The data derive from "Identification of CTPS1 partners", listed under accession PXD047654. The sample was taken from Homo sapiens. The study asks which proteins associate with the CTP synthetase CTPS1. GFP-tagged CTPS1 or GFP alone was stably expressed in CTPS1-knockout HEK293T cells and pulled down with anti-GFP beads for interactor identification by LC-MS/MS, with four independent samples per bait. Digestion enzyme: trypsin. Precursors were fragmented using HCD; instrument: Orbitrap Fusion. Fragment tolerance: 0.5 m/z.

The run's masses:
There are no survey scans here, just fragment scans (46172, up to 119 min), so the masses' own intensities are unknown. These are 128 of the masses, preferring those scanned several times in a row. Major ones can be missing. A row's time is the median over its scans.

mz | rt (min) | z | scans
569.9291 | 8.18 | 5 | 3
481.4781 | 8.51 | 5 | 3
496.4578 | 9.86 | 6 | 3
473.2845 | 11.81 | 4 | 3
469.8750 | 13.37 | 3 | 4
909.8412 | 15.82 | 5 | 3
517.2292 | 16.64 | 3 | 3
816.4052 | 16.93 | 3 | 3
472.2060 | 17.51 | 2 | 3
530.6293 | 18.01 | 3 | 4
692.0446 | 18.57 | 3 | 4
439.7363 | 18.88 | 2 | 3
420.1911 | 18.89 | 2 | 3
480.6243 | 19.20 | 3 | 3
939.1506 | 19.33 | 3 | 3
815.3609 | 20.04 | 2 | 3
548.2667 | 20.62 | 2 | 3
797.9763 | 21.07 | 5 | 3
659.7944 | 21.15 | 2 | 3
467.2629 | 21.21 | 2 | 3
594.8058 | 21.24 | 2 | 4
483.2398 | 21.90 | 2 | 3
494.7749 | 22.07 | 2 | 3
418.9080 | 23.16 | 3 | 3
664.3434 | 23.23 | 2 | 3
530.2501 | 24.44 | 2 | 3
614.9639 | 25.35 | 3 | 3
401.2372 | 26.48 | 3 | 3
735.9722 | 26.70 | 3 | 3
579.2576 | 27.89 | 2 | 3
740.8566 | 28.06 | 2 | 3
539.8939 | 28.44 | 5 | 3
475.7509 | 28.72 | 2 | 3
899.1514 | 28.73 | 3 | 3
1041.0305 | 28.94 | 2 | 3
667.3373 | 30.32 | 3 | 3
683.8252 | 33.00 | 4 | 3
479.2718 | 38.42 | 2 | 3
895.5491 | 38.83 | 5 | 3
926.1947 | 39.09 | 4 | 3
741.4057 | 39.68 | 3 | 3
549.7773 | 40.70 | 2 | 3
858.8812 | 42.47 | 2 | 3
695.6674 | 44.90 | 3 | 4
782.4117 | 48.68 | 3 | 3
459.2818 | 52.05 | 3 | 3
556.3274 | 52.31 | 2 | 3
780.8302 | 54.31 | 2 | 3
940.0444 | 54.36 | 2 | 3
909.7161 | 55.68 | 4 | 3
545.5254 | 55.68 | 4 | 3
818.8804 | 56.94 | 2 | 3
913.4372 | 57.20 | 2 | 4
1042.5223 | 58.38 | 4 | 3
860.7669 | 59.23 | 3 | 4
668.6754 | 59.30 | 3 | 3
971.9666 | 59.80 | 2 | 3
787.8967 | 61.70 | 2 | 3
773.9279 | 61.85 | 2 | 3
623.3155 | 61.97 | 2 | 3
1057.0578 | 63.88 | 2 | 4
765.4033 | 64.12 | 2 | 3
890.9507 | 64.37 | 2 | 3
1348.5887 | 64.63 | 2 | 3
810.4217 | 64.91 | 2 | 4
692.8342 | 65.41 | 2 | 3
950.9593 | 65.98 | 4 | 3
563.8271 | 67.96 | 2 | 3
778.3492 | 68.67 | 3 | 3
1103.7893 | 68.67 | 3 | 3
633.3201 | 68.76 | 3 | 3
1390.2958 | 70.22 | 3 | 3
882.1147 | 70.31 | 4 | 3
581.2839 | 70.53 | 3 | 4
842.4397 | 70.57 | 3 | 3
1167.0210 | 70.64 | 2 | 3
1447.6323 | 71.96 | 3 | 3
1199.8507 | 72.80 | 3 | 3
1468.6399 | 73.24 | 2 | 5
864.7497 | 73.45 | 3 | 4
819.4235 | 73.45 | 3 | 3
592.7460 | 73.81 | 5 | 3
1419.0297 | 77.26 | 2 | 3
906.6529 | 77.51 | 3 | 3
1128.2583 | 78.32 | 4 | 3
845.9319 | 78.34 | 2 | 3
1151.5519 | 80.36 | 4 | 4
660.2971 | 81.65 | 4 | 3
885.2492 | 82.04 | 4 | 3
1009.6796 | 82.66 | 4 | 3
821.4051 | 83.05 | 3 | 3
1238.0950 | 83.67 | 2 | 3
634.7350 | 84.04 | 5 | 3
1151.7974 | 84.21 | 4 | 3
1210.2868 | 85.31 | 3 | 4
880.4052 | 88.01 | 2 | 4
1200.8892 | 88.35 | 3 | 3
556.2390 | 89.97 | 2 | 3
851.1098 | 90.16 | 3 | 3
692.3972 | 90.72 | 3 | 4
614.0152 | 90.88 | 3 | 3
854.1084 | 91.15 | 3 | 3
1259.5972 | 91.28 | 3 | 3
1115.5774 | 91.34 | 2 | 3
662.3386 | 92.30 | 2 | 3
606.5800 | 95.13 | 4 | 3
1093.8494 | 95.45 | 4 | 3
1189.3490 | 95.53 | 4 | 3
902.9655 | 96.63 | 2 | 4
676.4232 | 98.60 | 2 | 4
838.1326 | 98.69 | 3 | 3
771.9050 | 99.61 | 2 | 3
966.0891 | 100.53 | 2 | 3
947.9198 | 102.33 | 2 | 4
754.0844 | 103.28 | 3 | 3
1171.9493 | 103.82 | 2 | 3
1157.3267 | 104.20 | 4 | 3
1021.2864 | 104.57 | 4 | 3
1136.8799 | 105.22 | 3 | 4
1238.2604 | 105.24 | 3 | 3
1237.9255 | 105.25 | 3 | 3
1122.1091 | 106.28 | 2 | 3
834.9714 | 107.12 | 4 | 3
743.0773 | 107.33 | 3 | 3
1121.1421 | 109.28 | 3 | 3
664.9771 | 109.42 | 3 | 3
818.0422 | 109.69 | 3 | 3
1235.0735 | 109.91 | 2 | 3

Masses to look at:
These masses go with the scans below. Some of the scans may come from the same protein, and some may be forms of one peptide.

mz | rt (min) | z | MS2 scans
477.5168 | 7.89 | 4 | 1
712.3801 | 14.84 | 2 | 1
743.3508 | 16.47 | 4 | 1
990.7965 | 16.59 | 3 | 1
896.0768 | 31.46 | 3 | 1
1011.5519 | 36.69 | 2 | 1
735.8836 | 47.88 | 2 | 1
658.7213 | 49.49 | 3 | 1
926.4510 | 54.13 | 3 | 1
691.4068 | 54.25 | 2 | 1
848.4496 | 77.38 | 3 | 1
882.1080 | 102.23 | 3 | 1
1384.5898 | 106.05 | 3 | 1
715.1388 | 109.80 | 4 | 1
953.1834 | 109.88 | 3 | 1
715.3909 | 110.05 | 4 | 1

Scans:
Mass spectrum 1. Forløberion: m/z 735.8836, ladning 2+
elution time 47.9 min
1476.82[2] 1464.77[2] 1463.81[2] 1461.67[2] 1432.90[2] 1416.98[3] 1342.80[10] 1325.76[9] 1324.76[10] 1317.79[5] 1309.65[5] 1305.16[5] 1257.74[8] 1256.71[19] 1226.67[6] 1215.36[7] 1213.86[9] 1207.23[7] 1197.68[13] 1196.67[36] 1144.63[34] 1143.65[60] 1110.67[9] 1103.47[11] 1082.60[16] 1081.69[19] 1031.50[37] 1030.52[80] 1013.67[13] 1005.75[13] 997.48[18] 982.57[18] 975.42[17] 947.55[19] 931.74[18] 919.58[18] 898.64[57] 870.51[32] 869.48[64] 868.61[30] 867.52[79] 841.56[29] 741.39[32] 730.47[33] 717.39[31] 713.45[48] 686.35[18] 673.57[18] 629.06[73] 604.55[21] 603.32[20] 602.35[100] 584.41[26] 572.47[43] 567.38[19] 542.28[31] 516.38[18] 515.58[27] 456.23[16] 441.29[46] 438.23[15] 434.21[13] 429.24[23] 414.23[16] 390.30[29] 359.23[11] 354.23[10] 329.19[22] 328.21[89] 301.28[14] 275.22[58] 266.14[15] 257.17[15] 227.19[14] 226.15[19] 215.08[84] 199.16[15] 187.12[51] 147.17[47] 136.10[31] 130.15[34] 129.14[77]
Fragment assignments:
147.17 → y1 +K
275.22 → y2 +K
390.30 → y3 +D
602.35 → y5 +PD
730.47 → y6 +Q
867.52 → y7 +H
434.21 → y7(2+)
1030.52 → y8 +Y
1143.65 → y9 +L
572.47 → y9(2+)
1256.71 → y10 +I
629.06 → y10(2+)
215.08 → b2 +DV
328.21 → b3 +I
441.29 → b4 +L
741.39 → b6 +YH
869.48 → b7 +Q
1081.69 → b9 +PD
1196.67 → b10 +D
1324.76 → b11 +K
129.14 → y1-H2O
257.17 → y2-H2O
584.41 → y5-H2O
187.12 → a2
136.10 → Imm-Y
603.32 → y5+i
868.61 → y7+i
870.51 → b7+i
1031.50 → y8+i
1082.60 → b9+i
1144.63 → y9+i
1197.68 → b10+i
1257.74 → y10+i
1325.76 → b11+i
First choice: DVILYHQPDDKK
Assignment confidence: near certain
From: Heterogeneous nuclear ribonucleoprotein R (HNRNPR, O43390) (or a close relative)

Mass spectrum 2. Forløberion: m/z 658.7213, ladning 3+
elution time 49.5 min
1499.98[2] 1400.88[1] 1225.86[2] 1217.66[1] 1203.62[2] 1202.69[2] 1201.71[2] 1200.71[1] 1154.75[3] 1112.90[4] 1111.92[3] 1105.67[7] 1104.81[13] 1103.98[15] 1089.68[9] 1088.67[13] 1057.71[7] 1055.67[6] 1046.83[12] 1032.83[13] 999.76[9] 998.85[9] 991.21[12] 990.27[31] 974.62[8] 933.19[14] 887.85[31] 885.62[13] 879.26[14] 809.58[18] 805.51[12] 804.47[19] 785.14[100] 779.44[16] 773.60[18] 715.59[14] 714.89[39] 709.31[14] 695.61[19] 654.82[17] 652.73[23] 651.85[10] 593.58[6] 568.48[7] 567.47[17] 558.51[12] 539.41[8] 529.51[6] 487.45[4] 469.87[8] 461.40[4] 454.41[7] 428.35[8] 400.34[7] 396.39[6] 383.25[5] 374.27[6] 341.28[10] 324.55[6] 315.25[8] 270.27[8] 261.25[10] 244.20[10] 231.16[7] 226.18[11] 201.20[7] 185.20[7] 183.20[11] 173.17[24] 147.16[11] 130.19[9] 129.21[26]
Fragment assignments:
147.16 → y1 +K
487.45 → y4 +LVK
244.20 → y4(2+)
558.51 → y5 +A
773.60 → y7 +NT
1057.71 → y10 +GNL
529.51 → y10(2+)
887.85 → y16(2+)
201.20 → b2 +SI
315.25 → b3 +N
804.47 → b7
974.62 → b9 +IG
1088.67 → b10 +N
1201.71 → b11 +L
129.21 → y1-H2O
183.20 → b2-H2O
173.17 → a2
709.31 → y13(2+) or b13(2+)
805.51 → b7+i
1089.68 → b10+i
1202.69 → b11+i
First choice: SINSRVFIGNLNTALVKK
Assignment confidence: very likely
Not ruled out: SINSRVFIGNLNTAIVKK (long shot)
From: RNA-binding protein Raly (RALY, Q9UKM9) (or a close relative)

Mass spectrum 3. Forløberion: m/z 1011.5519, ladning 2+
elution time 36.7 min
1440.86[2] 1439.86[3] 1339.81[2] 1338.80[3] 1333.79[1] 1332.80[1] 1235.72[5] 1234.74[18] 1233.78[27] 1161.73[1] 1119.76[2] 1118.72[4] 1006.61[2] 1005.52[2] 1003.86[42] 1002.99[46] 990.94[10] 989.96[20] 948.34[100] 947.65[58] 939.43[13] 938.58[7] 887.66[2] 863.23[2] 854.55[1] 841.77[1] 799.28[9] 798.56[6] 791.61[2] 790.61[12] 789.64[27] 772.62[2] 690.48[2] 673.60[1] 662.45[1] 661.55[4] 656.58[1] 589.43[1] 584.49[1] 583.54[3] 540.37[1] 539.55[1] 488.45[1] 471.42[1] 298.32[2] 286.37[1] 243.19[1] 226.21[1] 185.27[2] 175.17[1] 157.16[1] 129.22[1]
Fragment assignments:
589.43 → y5
690.48 → y6 +T
789.64 → y7 +V
1338.80 → y12
1439.86 → y13 +T
798.56 → y14(2+) +R
185.27 → b2 +AL
298.32 → b3 +L
583.54 → b5 +ER
1005.52 → b9
1233.78 → b11 +LD
1332.80 → b12 +V
938.58 → b17(2+)
1002.99 → p-H2O(2+)
584.49 → b5+i
790.61 → y7+i
1234.74 → b11+i
1333.79 → b12+i
1339.81 → y12+i
1440.86 → y13+i
First choice: ALLERTGYTLDVTTGQRK
Assignment confidence: near certain
From: Heterogeneous nuclear ribonucleoprotein R (HNRNPR, O43390) (or a close relative)

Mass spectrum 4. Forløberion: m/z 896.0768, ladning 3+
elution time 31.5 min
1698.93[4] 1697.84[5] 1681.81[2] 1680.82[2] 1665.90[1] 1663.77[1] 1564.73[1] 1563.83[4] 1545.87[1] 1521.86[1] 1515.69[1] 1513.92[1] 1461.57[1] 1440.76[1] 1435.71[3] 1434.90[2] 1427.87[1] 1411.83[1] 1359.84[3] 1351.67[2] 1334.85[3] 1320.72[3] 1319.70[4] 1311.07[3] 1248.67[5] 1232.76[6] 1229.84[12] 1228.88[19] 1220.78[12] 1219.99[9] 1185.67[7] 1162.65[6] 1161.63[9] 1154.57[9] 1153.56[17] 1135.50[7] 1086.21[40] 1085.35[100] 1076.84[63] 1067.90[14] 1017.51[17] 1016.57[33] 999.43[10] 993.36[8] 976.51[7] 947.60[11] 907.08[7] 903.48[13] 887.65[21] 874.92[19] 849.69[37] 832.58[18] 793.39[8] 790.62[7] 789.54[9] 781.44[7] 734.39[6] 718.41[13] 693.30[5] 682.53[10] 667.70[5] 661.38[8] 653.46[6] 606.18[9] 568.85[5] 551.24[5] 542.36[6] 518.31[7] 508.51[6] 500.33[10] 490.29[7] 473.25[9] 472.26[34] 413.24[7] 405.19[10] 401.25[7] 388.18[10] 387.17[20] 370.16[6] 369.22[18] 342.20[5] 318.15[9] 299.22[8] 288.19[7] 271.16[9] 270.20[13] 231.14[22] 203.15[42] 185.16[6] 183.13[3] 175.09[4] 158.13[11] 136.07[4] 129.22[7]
Fragment assignments:
606.18 → y6
734.39 → y7 +K
1016.57 → y10 +PAN
1248.67 → y12 +TM
1697.84 → y16
849.69 → y16(2+)
907.08 → y17(2+) +D
993.36 → y19(2+) +TA
1085.35 → y21(2+) +PS
1228.88 → y24(2+) +SSL
231.14 → b2 +MV
318.15 → b3 +S
405.19 → b4 +S
518.31 → b5 +L
999.43 → y10-NH3
1680.82 → y16-NH3
387.17 → b4-H2O
500.33 → b5-H2O
203.15 → a2
490.29 → a5
1017.51 → y10+i
1681.81 → y16-NH3+i
1698.93 → y16+i
First choice: MVSSLPSTADPSHQTMPANKQNGSSN
Assignment confidence: near certain
From: SPATS2-like protein (SPATS2L, Q9NUQ6)

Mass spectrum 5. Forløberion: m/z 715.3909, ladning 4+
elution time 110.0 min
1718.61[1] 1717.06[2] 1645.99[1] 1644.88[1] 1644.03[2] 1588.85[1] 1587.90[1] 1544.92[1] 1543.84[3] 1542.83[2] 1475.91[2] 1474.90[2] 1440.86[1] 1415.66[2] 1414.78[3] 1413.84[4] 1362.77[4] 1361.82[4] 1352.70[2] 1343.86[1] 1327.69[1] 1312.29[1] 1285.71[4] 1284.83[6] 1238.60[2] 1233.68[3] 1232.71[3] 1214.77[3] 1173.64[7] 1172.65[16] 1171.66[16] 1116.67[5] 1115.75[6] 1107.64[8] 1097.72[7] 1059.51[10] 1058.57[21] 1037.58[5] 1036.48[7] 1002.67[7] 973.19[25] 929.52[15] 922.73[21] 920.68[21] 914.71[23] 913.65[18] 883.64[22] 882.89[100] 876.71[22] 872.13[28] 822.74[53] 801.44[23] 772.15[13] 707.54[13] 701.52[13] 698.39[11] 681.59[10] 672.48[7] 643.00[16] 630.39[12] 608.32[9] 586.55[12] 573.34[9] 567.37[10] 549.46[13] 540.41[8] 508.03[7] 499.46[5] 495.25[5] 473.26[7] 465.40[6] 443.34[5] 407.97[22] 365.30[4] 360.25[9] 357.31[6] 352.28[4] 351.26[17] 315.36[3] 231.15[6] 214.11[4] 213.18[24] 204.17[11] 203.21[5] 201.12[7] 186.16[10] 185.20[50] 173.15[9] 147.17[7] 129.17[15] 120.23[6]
Fragment assignments:
147.17 → y1 +K
204.17 → y2 +G
351.26 → y3 +F
567.37 → y5 +SE
801.44 → y7 +SF
929.52 → y8 +K
465.40 → y8(2+)
1058.57 → y9 +E
1171.66 → y10 +L
586.55 → y10(2+)
1284.83 → y11 +I
643.00 → y11(2+)
1413.84 → y12 +E
707.54 → y12(2+)
1542.83 → y13 +E
772.15 → y13(2+)
822.74 → y14(2+) +T
872.13 → y15(2+) +V
922.73 → y16(2+) +T
973.19 → y17(2+) +T
882.89 → y23(3+)
213.18 → b2 +VL
360.25 → b3 +F
365.30 → b6(2+) +VRN
913.65 → b8 +LA
508.03 → b9(2+) +T
1115.75 → b10 +T
1214.77 → b11 +V
608.32 → b11(2+)
129.17 → y1-H2O
698.39 → y12-H2O(2+)
1097.72 → b10-H2O
185.20 → a2
701.52 → a6
549.46 → b10-H2O(2+) or y5-H2O
120.23 → Imm-F
352.28 → y3+i
1059.51 → y9+i
1116.67 → b10+i
1285.71 → y11+i
1414.78 → y12+i
First choice: VLFVRNLATTVTEEILEKSFSEFGK with an M+1 precursor
Assignment confidence: near certain
From: Heterogeneous nuclear ribonucleoprotein R (HNRNPR, O43390)

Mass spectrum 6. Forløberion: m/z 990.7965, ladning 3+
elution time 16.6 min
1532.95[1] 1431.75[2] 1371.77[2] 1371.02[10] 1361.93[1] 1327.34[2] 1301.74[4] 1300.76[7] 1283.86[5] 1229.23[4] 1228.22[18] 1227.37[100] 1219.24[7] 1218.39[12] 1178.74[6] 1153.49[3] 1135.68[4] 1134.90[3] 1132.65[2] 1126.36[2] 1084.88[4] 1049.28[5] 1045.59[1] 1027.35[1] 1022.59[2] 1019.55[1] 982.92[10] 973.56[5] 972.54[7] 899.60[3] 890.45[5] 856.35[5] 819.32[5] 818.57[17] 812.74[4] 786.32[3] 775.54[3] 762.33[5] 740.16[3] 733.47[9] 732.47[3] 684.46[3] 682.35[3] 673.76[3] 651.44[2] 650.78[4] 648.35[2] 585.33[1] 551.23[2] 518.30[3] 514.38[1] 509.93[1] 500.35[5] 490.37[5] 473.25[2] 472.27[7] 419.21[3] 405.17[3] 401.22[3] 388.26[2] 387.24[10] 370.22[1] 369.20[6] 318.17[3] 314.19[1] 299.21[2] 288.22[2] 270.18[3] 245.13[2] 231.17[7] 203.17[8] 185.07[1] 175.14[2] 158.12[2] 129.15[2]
Against scan 4, the neutral mass is about 284.16 Da heavier. The peaks in common include scan 4's b2, b3, b4 and b5. Shifted by that mass, divided by the ion's charge: that scan's y10 to 1300.76 (y12 here), y17(2+) to 1049.28 (y19(2+) here), y21(2+) to 1227.37 (y23(2+) here), y24(2+) to 1371.02 (y26(2+) here).
Fragment assignments:
648.35 → y6
762.33 → y7 +N
1300.76 → y12
899.60 → y16(2+)
1049.28 → y19(2+) +DPS
1084.88 → y20(2+) +A
1178.74 → y22(2+) +ST
1227.37 → y23(2+) +P
818.57 → y23(3+)
1283.86 → y24(2+) +L
1327.34 → y25(2+) +S
1371.02 → y26(2+) +S
231.17 → b2 +MV
318.17 → b3 +S
405.17 → b4 +S
518.30 → b5 +L
1218.39 → y23-H2O(2+)
387.24 → b4-H2O
500.35 → b5-H2O
684.46 → b7-H2O
203.17 → a2
982.92 → y18-H2O(2+) or y18-NH3(2+)
388.26 → b4-H2O+i
1301.74 → y12+i
First choice: MVSSLPSTADPSHQTMPANKQNGSSNQR
Assignment confidence: near certain
From: SPATS2-like protein (SPATS2L, Q9NUQ6)

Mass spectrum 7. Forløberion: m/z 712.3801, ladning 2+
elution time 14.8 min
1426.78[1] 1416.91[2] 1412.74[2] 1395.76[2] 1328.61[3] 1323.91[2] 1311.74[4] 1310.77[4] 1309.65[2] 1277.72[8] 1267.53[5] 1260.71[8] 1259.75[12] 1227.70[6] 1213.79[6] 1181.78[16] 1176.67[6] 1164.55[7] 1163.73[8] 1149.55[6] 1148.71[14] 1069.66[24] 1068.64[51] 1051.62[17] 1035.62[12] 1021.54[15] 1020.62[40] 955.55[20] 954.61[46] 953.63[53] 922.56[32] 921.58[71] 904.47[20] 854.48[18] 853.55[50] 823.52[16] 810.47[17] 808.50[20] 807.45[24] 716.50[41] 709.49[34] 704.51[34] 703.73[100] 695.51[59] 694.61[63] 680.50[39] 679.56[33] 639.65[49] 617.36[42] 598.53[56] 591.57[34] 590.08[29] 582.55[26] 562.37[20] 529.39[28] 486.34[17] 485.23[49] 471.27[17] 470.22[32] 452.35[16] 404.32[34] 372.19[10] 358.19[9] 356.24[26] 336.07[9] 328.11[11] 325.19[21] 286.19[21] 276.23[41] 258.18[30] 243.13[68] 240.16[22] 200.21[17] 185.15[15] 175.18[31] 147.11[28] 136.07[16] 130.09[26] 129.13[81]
Fragment assignments:
147.11 → y1 +K
276.23 → y2 +E
404.32 → y3 +K
617.36 → y5 +NV
716.50 → y6 +V
853.55 → y7 +H
954.61 → y8 +T
1068.64 → y9 +N
1181.78 → y10 +L
591.57 → y10(2+)
1310.77 → y11 +E
243.13 → b2 +(ac)-AE
356.24 → b3 +L
470.22 → b4 +N
807.45 → b7 +THV
921.58 → b8 +N
1020.62 → b9 +V
1148.71 → b10 +K
1277.72 → b11 +E
129.13 → y1-H2O
1051.62 → y9-NH3
1163.73 → y10-H2O
582.55 → y10-H2O(2+)
452.35 → b4-H2O
904.47 → b8-NH3
1259.75 → b11-H2O
328.11 → a3
703.73 → p-H2O(2+)
854.48 → y7+i
922.56 → b8+i
955.55 → y8+i
1021.54 → b9+i
1069.66 → y9+i
1149.55 → b10+i
1164.55 → y10-H2O+i
First choice: (ac)-AELNTHVNVKEK
Assignment confidence: near certain
From: SPATS2-like protein (SPATS2L, Q9NUQ6)

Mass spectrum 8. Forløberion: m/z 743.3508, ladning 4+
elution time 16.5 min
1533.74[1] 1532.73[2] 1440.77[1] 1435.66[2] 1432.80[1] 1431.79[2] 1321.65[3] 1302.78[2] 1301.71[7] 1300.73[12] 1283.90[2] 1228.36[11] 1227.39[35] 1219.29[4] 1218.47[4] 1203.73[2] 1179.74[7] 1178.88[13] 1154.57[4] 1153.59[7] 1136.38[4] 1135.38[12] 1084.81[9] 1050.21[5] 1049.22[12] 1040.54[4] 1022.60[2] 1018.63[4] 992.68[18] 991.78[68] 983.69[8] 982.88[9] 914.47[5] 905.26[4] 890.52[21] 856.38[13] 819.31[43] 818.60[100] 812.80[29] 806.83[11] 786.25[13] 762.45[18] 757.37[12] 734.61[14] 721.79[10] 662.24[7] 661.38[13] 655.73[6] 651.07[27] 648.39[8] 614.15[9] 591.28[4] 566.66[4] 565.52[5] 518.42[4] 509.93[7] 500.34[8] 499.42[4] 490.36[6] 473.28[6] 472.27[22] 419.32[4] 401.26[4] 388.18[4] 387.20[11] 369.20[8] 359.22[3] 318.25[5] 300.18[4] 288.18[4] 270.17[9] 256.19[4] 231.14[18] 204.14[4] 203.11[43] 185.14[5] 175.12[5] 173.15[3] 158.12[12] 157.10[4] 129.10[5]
Same neutral mass as scan 6, in a different charge state and at about the same time. Recurring here: scan 6's y7, y12, y19(2+), y20(2+), y22(2+), y23(2+), y23(3+) and y24(2+).
Fragment assignments:
175.12 → y1 +R
591.28 → y5
648.39 → y6 +G
762.45 → y7 +N
890.52 → y8 +Q
1018.63 → y9 +K
509.93 → y9(2+)
1203.73 → y11 +AN
1300.73 → y12 +P
651.07 → y12(2+)
1431.79 → y13 +M
1532.73 → y14 +T
991.78 → y18(2+)
661.38 → y18(3+)
1049.22 → y19(2+) +D
1084.81 → y20(2+) +A
1135.38 → y21(2+) +T
757.37 → y21(3+)
1178.88 → y22(2+) +S
786.25 → y22(3+)
1227.39 → y23(2+) +P
818.60 → y23(3+)
1283.90 → y24(2+) +L
231.14 → b2 +MV
318.25 → b3 +S
518.42 → b5 +SL
157.10 → y1-H2O
158.12 → y1-NH3
300.18 → b3-H2O
387.20 → b4-H2O
500.34 → b5-H2O
203.11 → a2
490.36 → a5
812.80 → y23-H2O(3+) or y23-NH3(3+)
856.38 → y24(3+) or b9-H2O
982.88 → y18-H2O(2+) or y18-NH3(2+)
388.18 → b4-H2O+i
1301.71 → y12+i
1432.80 → y13+i
1533.74 → y14+i
First choice: MVSSLPSTADPSHQTMPANKQNGSSNQR
Assignment confidence: near certain
From: SPATS2-like protein (SPATS2L, Q9NUQ6)

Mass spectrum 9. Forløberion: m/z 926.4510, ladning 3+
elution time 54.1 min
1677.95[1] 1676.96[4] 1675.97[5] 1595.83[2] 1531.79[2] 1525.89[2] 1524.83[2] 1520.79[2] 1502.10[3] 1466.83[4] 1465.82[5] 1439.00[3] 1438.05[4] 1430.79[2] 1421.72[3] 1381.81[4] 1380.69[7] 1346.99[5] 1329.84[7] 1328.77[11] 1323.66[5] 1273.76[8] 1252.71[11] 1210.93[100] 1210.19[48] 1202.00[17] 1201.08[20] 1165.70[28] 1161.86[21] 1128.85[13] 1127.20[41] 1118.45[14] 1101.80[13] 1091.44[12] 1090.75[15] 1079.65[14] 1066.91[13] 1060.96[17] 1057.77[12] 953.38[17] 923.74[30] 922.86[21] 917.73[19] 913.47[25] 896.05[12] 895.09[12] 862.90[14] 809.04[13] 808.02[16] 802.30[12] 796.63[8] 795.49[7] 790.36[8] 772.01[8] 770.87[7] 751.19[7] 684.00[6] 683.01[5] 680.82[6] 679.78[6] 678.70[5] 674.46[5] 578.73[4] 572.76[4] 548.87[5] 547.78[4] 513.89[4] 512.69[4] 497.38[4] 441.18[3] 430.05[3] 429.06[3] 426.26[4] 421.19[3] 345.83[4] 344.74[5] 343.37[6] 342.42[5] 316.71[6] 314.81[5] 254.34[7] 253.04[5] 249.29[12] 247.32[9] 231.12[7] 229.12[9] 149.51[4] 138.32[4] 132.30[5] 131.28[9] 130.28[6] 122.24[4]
Fragment assignments:
547.78 → y10(2+)
1165.70 → y11 +A
1328.77 → y12 +Y
1465.82 → y13 +H
1675.97 → y15 +PL
953.38 → y18(2+) +GAT
1060.96 → y20(2+) +SQ
1118.45 → y21(2+) +D
1161.86 → y22(2+) +S
1210.19 → y23(2+) +P
1201.08 → y23-H2O(2+)
913.47 → b10-NH3
1595.83 → b16-NH3
1329.84 → y12+i
1466.83 → y13+i
1676.96 → y15+i
First choice: SGTIPSDSQGATPLHYAAQSNFAETVK
Assignment confidence: near certain
From: Inversin (INVS, Q9Y283)

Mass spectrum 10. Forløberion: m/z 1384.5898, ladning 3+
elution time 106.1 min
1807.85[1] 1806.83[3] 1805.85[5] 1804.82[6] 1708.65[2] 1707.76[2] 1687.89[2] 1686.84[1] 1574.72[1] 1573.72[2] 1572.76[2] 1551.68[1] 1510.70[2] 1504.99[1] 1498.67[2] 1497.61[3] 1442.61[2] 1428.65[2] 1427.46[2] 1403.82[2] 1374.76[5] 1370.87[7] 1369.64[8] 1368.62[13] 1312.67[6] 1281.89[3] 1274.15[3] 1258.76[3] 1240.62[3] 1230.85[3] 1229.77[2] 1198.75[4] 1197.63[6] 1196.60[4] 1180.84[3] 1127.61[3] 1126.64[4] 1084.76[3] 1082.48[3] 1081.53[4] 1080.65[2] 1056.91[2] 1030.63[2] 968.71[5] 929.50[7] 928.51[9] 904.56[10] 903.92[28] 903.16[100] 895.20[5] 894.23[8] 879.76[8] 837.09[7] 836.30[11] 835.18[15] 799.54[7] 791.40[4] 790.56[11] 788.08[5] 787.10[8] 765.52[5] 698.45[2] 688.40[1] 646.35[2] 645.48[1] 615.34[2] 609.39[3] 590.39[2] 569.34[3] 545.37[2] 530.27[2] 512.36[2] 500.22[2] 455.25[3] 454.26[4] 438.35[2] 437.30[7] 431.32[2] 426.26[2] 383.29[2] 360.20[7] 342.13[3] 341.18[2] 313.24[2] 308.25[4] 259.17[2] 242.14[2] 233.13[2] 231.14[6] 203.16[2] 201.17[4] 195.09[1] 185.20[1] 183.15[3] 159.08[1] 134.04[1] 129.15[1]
Fragment assignments:
233.13 → y2 +VD
1081.53 → y9
1196.60 → y10 +D
1368.62 → y12 +GD
1497.61 → y13 +E
1707.76 → y15 +PL
1804.82 → y16 +P
903.16 → y16(2+)
341.18 → b4
454.26 → b5 +I
569.34 → b6 +D
698.45 → b7 +E
928.51 → b9 +DD
1126.64 → b11 +PT
1312.67 → b13 +AD
1686.84 → b17
879.76 → b18(2+) +A
835.18 → b17-H2O(2+)
929.50 → b9+i
1082.48 → y9+i
1127.61 → b11+i
1369.64 → y12+i
1498.67 → y13+i
1708.65 → y15+i
1805.85 → y16+i
First choice: LGLGIDEDDPTADDTSAAVTEEMPPLEGDDDTSRMEEVD with an M+1 precursor
Assignment confidence: long shot
From: Heat shock protein HSP 90-alpha (HSP90AA1, P07900), if the peptide is right

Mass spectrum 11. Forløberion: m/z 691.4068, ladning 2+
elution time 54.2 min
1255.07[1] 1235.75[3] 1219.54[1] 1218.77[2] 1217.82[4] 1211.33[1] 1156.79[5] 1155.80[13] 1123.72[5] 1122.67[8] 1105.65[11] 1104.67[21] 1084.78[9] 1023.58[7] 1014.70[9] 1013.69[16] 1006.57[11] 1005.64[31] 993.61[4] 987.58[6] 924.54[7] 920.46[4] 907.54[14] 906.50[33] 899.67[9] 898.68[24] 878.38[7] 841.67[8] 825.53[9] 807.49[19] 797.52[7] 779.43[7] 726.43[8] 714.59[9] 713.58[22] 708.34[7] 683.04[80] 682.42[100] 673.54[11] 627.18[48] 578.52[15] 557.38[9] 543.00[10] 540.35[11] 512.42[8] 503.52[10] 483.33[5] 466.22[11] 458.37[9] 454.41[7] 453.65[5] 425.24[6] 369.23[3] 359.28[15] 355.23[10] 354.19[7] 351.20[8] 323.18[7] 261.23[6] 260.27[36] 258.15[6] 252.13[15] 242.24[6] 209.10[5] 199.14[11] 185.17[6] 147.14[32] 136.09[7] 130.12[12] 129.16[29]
Fragment assignments:
147.14 → y1 +K
260.27 → y2 +I
359.28 → y3 +V
458.37 → y4 +V
557.38 → y5 +V
713.58 → y7 +GV
841.67 → y8 +K
898.68 → y9 +G
1013.69 → y10 +D
1084.78 → y11 +A
543.00 → y11(2+)
1155.80 → y12 +A
578.52 → y12(2+)
627.18 → y13(2+) +P
369.23 → b4
726.43 → b8
825.53 → b9 +V
924.54 → b10 +V
1023.58 → b11 +V
512.42 → b11(2+)
1122.67 → b12 +V
129.16 → y1-H2O
242.24 → y2-H2O
540.35 → y5-NH3
209.10 → b2-H2O
351.20 → b4-H2O
466.22 → b5-H2O
708.34 → b8-H2O
807.49 → b9-H2O
906.50 → b10-H2O
1005.64 → b11-H2O
1104.67 → b12-H2O
1217.82 → b13-H2O
199.14 → a2
797.52 → a9
682.42 → p-H2O(2+)
714.59 → y7+i
899.67 → y9+i
1014.70 → y10+i
1123.72 → b12+i
1156.79 → y12+i
First choice: EPAADGKGVVVVIK
Assignment confidence: near certain
From: Large ribosomal subunit protein eL28 (RPL28, P46779)

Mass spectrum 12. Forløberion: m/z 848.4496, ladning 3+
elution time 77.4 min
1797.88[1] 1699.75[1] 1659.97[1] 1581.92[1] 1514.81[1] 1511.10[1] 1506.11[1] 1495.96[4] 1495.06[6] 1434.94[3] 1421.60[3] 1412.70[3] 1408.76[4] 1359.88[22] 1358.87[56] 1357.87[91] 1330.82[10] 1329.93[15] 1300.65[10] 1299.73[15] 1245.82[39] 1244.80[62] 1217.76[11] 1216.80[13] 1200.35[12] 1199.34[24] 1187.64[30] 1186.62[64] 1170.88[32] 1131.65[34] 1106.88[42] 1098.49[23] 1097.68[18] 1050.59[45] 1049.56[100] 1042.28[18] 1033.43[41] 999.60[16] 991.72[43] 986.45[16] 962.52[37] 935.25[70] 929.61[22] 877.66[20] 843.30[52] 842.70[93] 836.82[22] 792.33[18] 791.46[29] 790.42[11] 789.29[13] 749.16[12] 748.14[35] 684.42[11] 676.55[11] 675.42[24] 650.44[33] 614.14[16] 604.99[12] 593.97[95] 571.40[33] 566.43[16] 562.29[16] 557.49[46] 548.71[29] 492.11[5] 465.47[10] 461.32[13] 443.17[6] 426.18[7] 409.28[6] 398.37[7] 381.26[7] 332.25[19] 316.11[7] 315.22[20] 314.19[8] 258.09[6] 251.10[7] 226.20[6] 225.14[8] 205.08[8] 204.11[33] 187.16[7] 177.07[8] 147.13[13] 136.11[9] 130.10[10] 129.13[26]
Fragment assignments:
147.13 → y1 +K
204.11 → y2 +G
332.25 → y3 +Q
461.32 → y4 +E
562.29 → y5 +T
675.42 → y6 +L
790.42 → y7 +D
962.52 → y9 +DG
1049.56 → y10 +S
1186.62 → y11 +H
593.97 → y11(2+)
1299.73 → y12 +L
650.44 → y12(2+)
1412.70 → y13 +I
929.61 → b9
465.47 → b9(2+)
1131.65 → b11 +TT
1244.80 → b12 +I
1357.87 → b13 +L
1495.06 → b14 +H
748.14 → b14(2+)
1581.92 → b15 +S
791.46 → b15(2+)
877.66 → b17(2+) +DG
935.25 → b18(2+) +D
991.72 → b19(2+) +L
1042.28 → b20(2+) +T
1106.88 → b21(2+) +E
1170.88 → b22(2+) +Q
1199.34 → b23(2+) +G
129.13 → y1-H2O
187.16 → y2-NH3
314.19 → y3-H2O
443.17 → y4-H2O
614.14 → b12-H2O(2+)
315.22 → b4-H2O or y3-NH3
566.43 → b11(2+) or b16(3+)
842.70 → p-H2O(3+)
676.55 → y6+i
1050.59 → y10+i
1187.64 → y11+i
1245.82 → b12+i
1300.65 → y12+i
1358.87 → b13+i
1495.96 → b14+i
First choice: SGTSTLRLLTTILHSDGDLTEQGK
Assignment confidence: near certain
From: Sister chromatid cohesion protein PDS5 homolog B (PDS5B, Q9NTI5)

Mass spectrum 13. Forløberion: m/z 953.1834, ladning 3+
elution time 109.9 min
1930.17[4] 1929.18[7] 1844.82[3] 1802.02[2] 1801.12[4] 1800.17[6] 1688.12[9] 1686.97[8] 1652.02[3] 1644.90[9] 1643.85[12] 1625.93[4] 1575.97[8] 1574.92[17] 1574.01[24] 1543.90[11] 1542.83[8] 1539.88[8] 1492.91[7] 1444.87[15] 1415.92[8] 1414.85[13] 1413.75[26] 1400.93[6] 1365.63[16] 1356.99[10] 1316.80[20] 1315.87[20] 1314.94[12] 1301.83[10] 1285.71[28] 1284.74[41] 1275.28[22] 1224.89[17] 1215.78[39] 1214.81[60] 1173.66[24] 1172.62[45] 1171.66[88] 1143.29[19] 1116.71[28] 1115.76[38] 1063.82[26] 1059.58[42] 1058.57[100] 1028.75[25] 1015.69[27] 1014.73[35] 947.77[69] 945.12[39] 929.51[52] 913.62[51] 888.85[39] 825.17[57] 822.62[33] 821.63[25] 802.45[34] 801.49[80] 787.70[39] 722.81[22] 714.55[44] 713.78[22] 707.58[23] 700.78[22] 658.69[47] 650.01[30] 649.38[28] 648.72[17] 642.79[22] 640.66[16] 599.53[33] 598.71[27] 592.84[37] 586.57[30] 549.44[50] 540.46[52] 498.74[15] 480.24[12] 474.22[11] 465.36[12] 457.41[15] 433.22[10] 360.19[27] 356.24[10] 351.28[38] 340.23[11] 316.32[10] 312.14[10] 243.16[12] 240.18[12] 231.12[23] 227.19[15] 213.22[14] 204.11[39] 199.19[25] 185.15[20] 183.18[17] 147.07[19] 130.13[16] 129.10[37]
Fragment assignments:
147.07 → y1 +K
204.11 → y2 +G
351.28 → y3 +F
480.24 → y4 +E
714.55 → y6 +FS
801.49 → y7 +S
929.51 → y8 +K
465.36 → y8(2+)
1058.57 → y9 +E
1171.66 → y10 +L
586.57 → y10(2+)
1284.74 → y11 +I
1413.75 → y12 +E
707.58 → y12(2+)
1542.83 → y13 +E
1643.85 → y14 +T
822.62 → y14(2+)
213.22 → b2 +VL
360.19 → b3 +F
913.62 → b8
457.41 → b8(2+)
1014.73 → b9 +T
1115.76 → b10 +T
1214.81 → b11 +V
1315.87 → b12 +T
658.69 → b12(2+)
1444.87 → b13 +E
722.81 → b13(2+)
1574.01 → b14 +E
787.70 → b14(2+)
1686.97 → b15 +I
1800.17 → b16 +L
1929.18 → b17 +E
129.10 → y1-H2O
1625.93 → y14-H2O
1063.82 → b19-H2O(2+)
185.15 → a2
649.38 → y17(3+) or b12-H2O(2+)
802.45 → y7+i
1015.69 → b9+i
1059.58 → y9+i
1116.71 → b10+i
1172.62 → y10+i
1215.78 → b11+i
1285.71 → y11+i
1316.80 → b12+i
1414.85 → y12+i
1574.92 → b14+i
1644.90 → y14+i
1688.12 → b15+i
1801.12 → b16+i
1930.17 → b17+i
First choice: VLFVRNLATTVTEEILEKSFSEFGK
Assignment confidence: near certain
From: Heterogeneous nuclear ribonucleoprotein R (HNRNPR, O43390)

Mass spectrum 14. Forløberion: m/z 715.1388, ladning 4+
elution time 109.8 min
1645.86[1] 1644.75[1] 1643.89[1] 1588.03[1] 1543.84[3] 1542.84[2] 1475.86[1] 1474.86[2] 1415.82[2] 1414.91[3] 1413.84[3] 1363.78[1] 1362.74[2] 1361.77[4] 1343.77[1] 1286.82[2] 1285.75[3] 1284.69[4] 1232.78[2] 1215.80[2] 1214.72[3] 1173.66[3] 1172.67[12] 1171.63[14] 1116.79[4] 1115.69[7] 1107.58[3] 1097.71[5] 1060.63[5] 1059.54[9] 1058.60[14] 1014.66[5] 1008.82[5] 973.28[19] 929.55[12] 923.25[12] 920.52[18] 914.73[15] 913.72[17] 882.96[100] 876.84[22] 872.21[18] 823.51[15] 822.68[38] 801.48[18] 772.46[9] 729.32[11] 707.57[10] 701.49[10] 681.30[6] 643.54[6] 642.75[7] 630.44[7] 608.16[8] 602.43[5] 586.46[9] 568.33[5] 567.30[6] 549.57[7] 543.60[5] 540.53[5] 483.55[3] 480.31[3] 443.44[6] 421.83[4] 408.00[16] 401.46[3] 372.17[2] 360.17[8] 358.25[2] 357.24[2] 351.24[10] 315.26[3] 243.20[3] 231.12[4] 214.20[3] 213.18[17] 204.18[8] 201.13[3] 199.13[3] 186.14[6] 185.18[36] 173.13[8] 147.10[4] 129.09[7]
Same neutral mass as scan 13, at another charge and at about the same time. Shared peaks include scan 13's y10, y10(2+), y11, y12, y12(2+), y13, y14 and y14(2+).
Fragment assignments:
147.10 → y1 +K
204.18 → y2 +G
351.24 → y3 +F
480.31 → y4 +E
567.30 → y5 +S
801.48 → y7 +SF
401.46 → y7(2+)
929.55 → y8 +K
1058.60 → y9 +E
1171.63 → y10 +L
586.46 → y10(2+)
1284.69 → y11 +I
1413.84 → y12 +E
707.57 → y12(2+)
1542.84 → y13 +E
1643.89 → y14 +T
822.68 → y14(2+)
872.21 → y15(2+) +V
973.28 → y17(2+) +TT
1008.82 → y18(2+) +A
882.96 → y23(3+)
920.52 → y24(3+) +L
213.18 → b2 +VL
360.17 → b3 +F
421.83 → b7(2+)
1014.66 → b9 +AT
1115.69 → b10 +T
1214.72 → b11 +V
608.16 → b11(2+)
129.09 → y1-H2O
1097.71 → b10-H2O
185.18 → a2
701.49 → a6
876.84 → y23-H2O(3+) or y23-NH3(3+)
913.72 → b8 or y16-H2O(2+)
1059.54 → y9+i
1116.79 → b10+i
1172.67 → y10+i
1215.80 → b11+i
1285.75 → y11+i
1414.91 → y12+i
1644.75 → y14+i
First choice: VLFVRNLATTVTEEILEKSFSEFGK
Assignment confidence: near certain
From: Heterogeneous nuclear ribonucleoprotein R (HNRNPR, O43390)

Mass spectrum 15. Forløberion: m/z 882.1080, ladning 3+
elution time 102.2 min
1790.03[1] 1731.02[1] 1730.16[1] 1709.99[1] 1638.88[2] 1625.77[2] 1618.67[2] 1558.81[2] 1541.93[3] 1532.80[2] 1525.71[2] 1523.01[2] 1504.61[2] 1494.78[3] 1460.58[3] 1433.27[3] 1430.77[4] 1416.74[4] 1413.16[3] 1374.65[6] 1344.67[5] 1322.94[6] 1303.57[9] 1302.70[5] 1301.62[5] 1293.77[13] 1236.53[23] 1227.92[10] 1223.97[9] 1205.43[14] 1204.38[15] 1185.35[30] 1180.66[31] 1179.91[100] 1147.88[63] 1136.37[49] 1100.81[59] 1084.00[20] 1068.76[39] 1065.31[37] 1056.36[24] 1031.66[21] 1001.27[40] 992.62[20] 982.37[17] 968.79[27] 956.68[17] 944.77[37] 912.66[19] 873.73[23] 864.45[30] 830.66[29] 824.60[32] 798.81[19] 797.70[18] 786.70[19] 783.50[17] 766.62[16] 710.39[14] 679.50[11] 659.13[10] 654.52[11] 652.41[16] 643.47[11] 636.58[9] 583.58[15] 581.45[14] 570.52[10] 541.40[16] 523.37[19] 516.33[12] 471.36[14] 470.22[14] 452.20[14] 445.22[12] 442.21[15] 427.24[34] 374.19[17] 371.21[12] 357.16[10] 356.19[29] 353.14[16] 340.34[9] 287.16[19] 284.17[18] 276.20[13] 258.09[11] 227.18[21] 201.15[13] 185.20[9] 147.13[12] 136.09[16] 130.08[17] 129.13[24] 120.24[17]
Fragment assignments:
147.13 → y1 +K
276.20 → y2 +E
830.66 → y14(2+)
944.77 → y16(2+) +LD
1001.27 → y17(2+) +L
1065.31 → y18(2+) +Q
1100.81 → y19(2+) +A
1136.37 → y20(2+) +A
1179.91 → y21(2+) +S
1236.53 → y22(2+) +I
824.60 → y22(3+)
287.16 → b2 +(ac)-MI
374.19 → b3 +S
445.22 → b4 +A
516.33 → b5 +A
1374.65 → b12
1185.35 → b21(2+)
129.13 → y1-H2O
258.09 → y2-H2O
470.22 → y4-H2O
356.19 → b3-H2O
427.24 → b4-H2O
357.16 → b3-H2O+i
First choice: (ac)-MISAAQLLDELM(ox)GRDRNLAPDEK
Assignment confidence: near certain
From: Luc7-like protein 3 (LUC7L3, O95232)

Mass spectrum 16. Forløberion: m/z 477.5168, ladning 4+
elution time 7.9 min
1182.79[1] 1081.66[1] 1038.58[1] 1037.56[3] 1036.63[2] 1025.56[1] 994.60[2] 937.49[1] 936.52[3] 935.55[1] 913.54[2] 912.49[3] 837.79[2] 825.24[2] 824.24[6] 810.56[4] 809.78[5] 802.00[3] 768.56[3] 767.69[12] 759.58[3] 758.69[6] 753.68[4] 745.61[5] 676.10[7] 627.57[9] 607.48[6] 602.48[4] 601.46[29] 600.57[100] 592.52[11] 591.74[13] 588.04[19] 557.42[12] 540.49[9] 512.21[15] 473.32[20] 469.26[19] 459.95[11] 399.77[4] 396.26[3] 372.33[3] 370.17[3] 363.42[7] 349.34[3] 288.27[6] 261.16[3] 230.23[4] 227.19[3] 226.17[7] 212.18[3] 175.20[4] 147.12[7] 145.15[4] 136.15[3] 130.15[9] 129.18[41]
Fragment assignments:
147.12 → y1 +K
261.16 → y2 +N
994.60 → y8
1081.66 → y9 +S
1182.79 → y10 +T
591.74 → y10(2+)
627.57 → y11(2+) +A
676.10 → y12(2+) +P
607.48 → y16(3+)
145.15 → b2 +SG
557.42 → b5 +QRK
363.42 → b7(2+) +PA
767.69 → b14(2+)
512.21 → b14(3+)
824.24 → b15(2+) +I
129.18 → y1-H2O
588.04 → b16(3+) or b11(2+)
473.32 → p-H2O(4+)
136.15 → Imm-Y
First choice: SGQRKPATSYVRTTINK
Assignment confidence: near certain
From: Large ribosomal subunit protein eL28 (RPL28, P46779)

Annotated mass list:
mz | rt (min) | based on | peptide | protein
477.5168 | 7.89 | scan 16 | SGQRKPATSYVRTTINK | RPL28
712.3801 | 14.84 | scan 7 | (ac)-AELNTHVNVKEK | SPATS2L
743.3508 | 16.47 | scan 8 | MVSSLPSTADPSHQTMPANKQNGSSNQR | SPATS2L
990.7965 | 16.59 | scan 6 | MVSSLPSTADPSHQTMPANKQNGSSNQR | SPATS2L
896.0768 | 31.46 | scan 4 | MVSSLPSTADPSHQTMPANKQNGSSN | SPATS2L
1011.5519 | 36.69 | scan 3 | ALLERTGYTLDVTTGQRK | HNRNPR (or a close relative)
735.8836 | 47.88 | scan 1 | DVILYHQPDDKK | HNRNPR (or a close relative)
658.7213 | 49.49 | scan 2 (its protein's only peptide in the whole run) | SINSRVFIGNLNTALVKK | RALY (or a close relative) (rests on one peptide)
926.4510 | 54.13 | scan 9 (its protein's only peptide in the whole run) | SGTIPSDSQGATPLHYAAQSNFAETVK | INVS (rests on one peptide)
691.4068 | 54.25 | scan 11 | EPAADGKGVVVVIK | RPL28
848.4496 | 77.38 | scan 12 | SGTSTLRLLTTILHSDGDLTEQGK | PDS5B
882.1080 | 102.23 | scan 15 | (ac)-MISAAQLLDELM(ox)GRDRNLAPDEK | LUC7L3
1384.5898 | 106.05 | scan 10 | LGLGIDEDDPTADDTSAAVTEEMPPLEGDDDTSRMEEVD with an M+1 precursor (only a guess) | HSP90AA1, if the peptide is right
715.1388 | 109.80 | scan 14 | VLFVRNLATTVTEEILEKSFSEFGK | HNRNPR
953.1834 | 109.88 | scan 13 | VLFVRNLATTVTEEILEKSFSEFGK | HNRNPR
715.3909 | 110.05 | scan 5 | VLFVRNLATTVTEEILEKSFSEFGK with an M+1 precursor | HNRNPR

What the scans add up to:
- Scans 1, 3, 5, 13 and 14: 3 peptides of Heterogeneous nuclear ribonucleoprotein R (HNRNPR, O43390). These scans cover residues 129-146, 275-286 and 342-366 of its 633 residues. 2 of the peptides could also come from a close relative.
- Scans 4, 6, 7 and 8: 3 peptides of SPATS2-like protein (SPATS2L, Q9NUQ6). These scans cover residues 2-13 and 407-434 of its 558 residues.
- Scans 11 and 16: 2 peptides of Large ribosomal subunit protein eL28 (RPL28, P46779). These scans cover residues 52-65 and 68-84 of its 137 residues.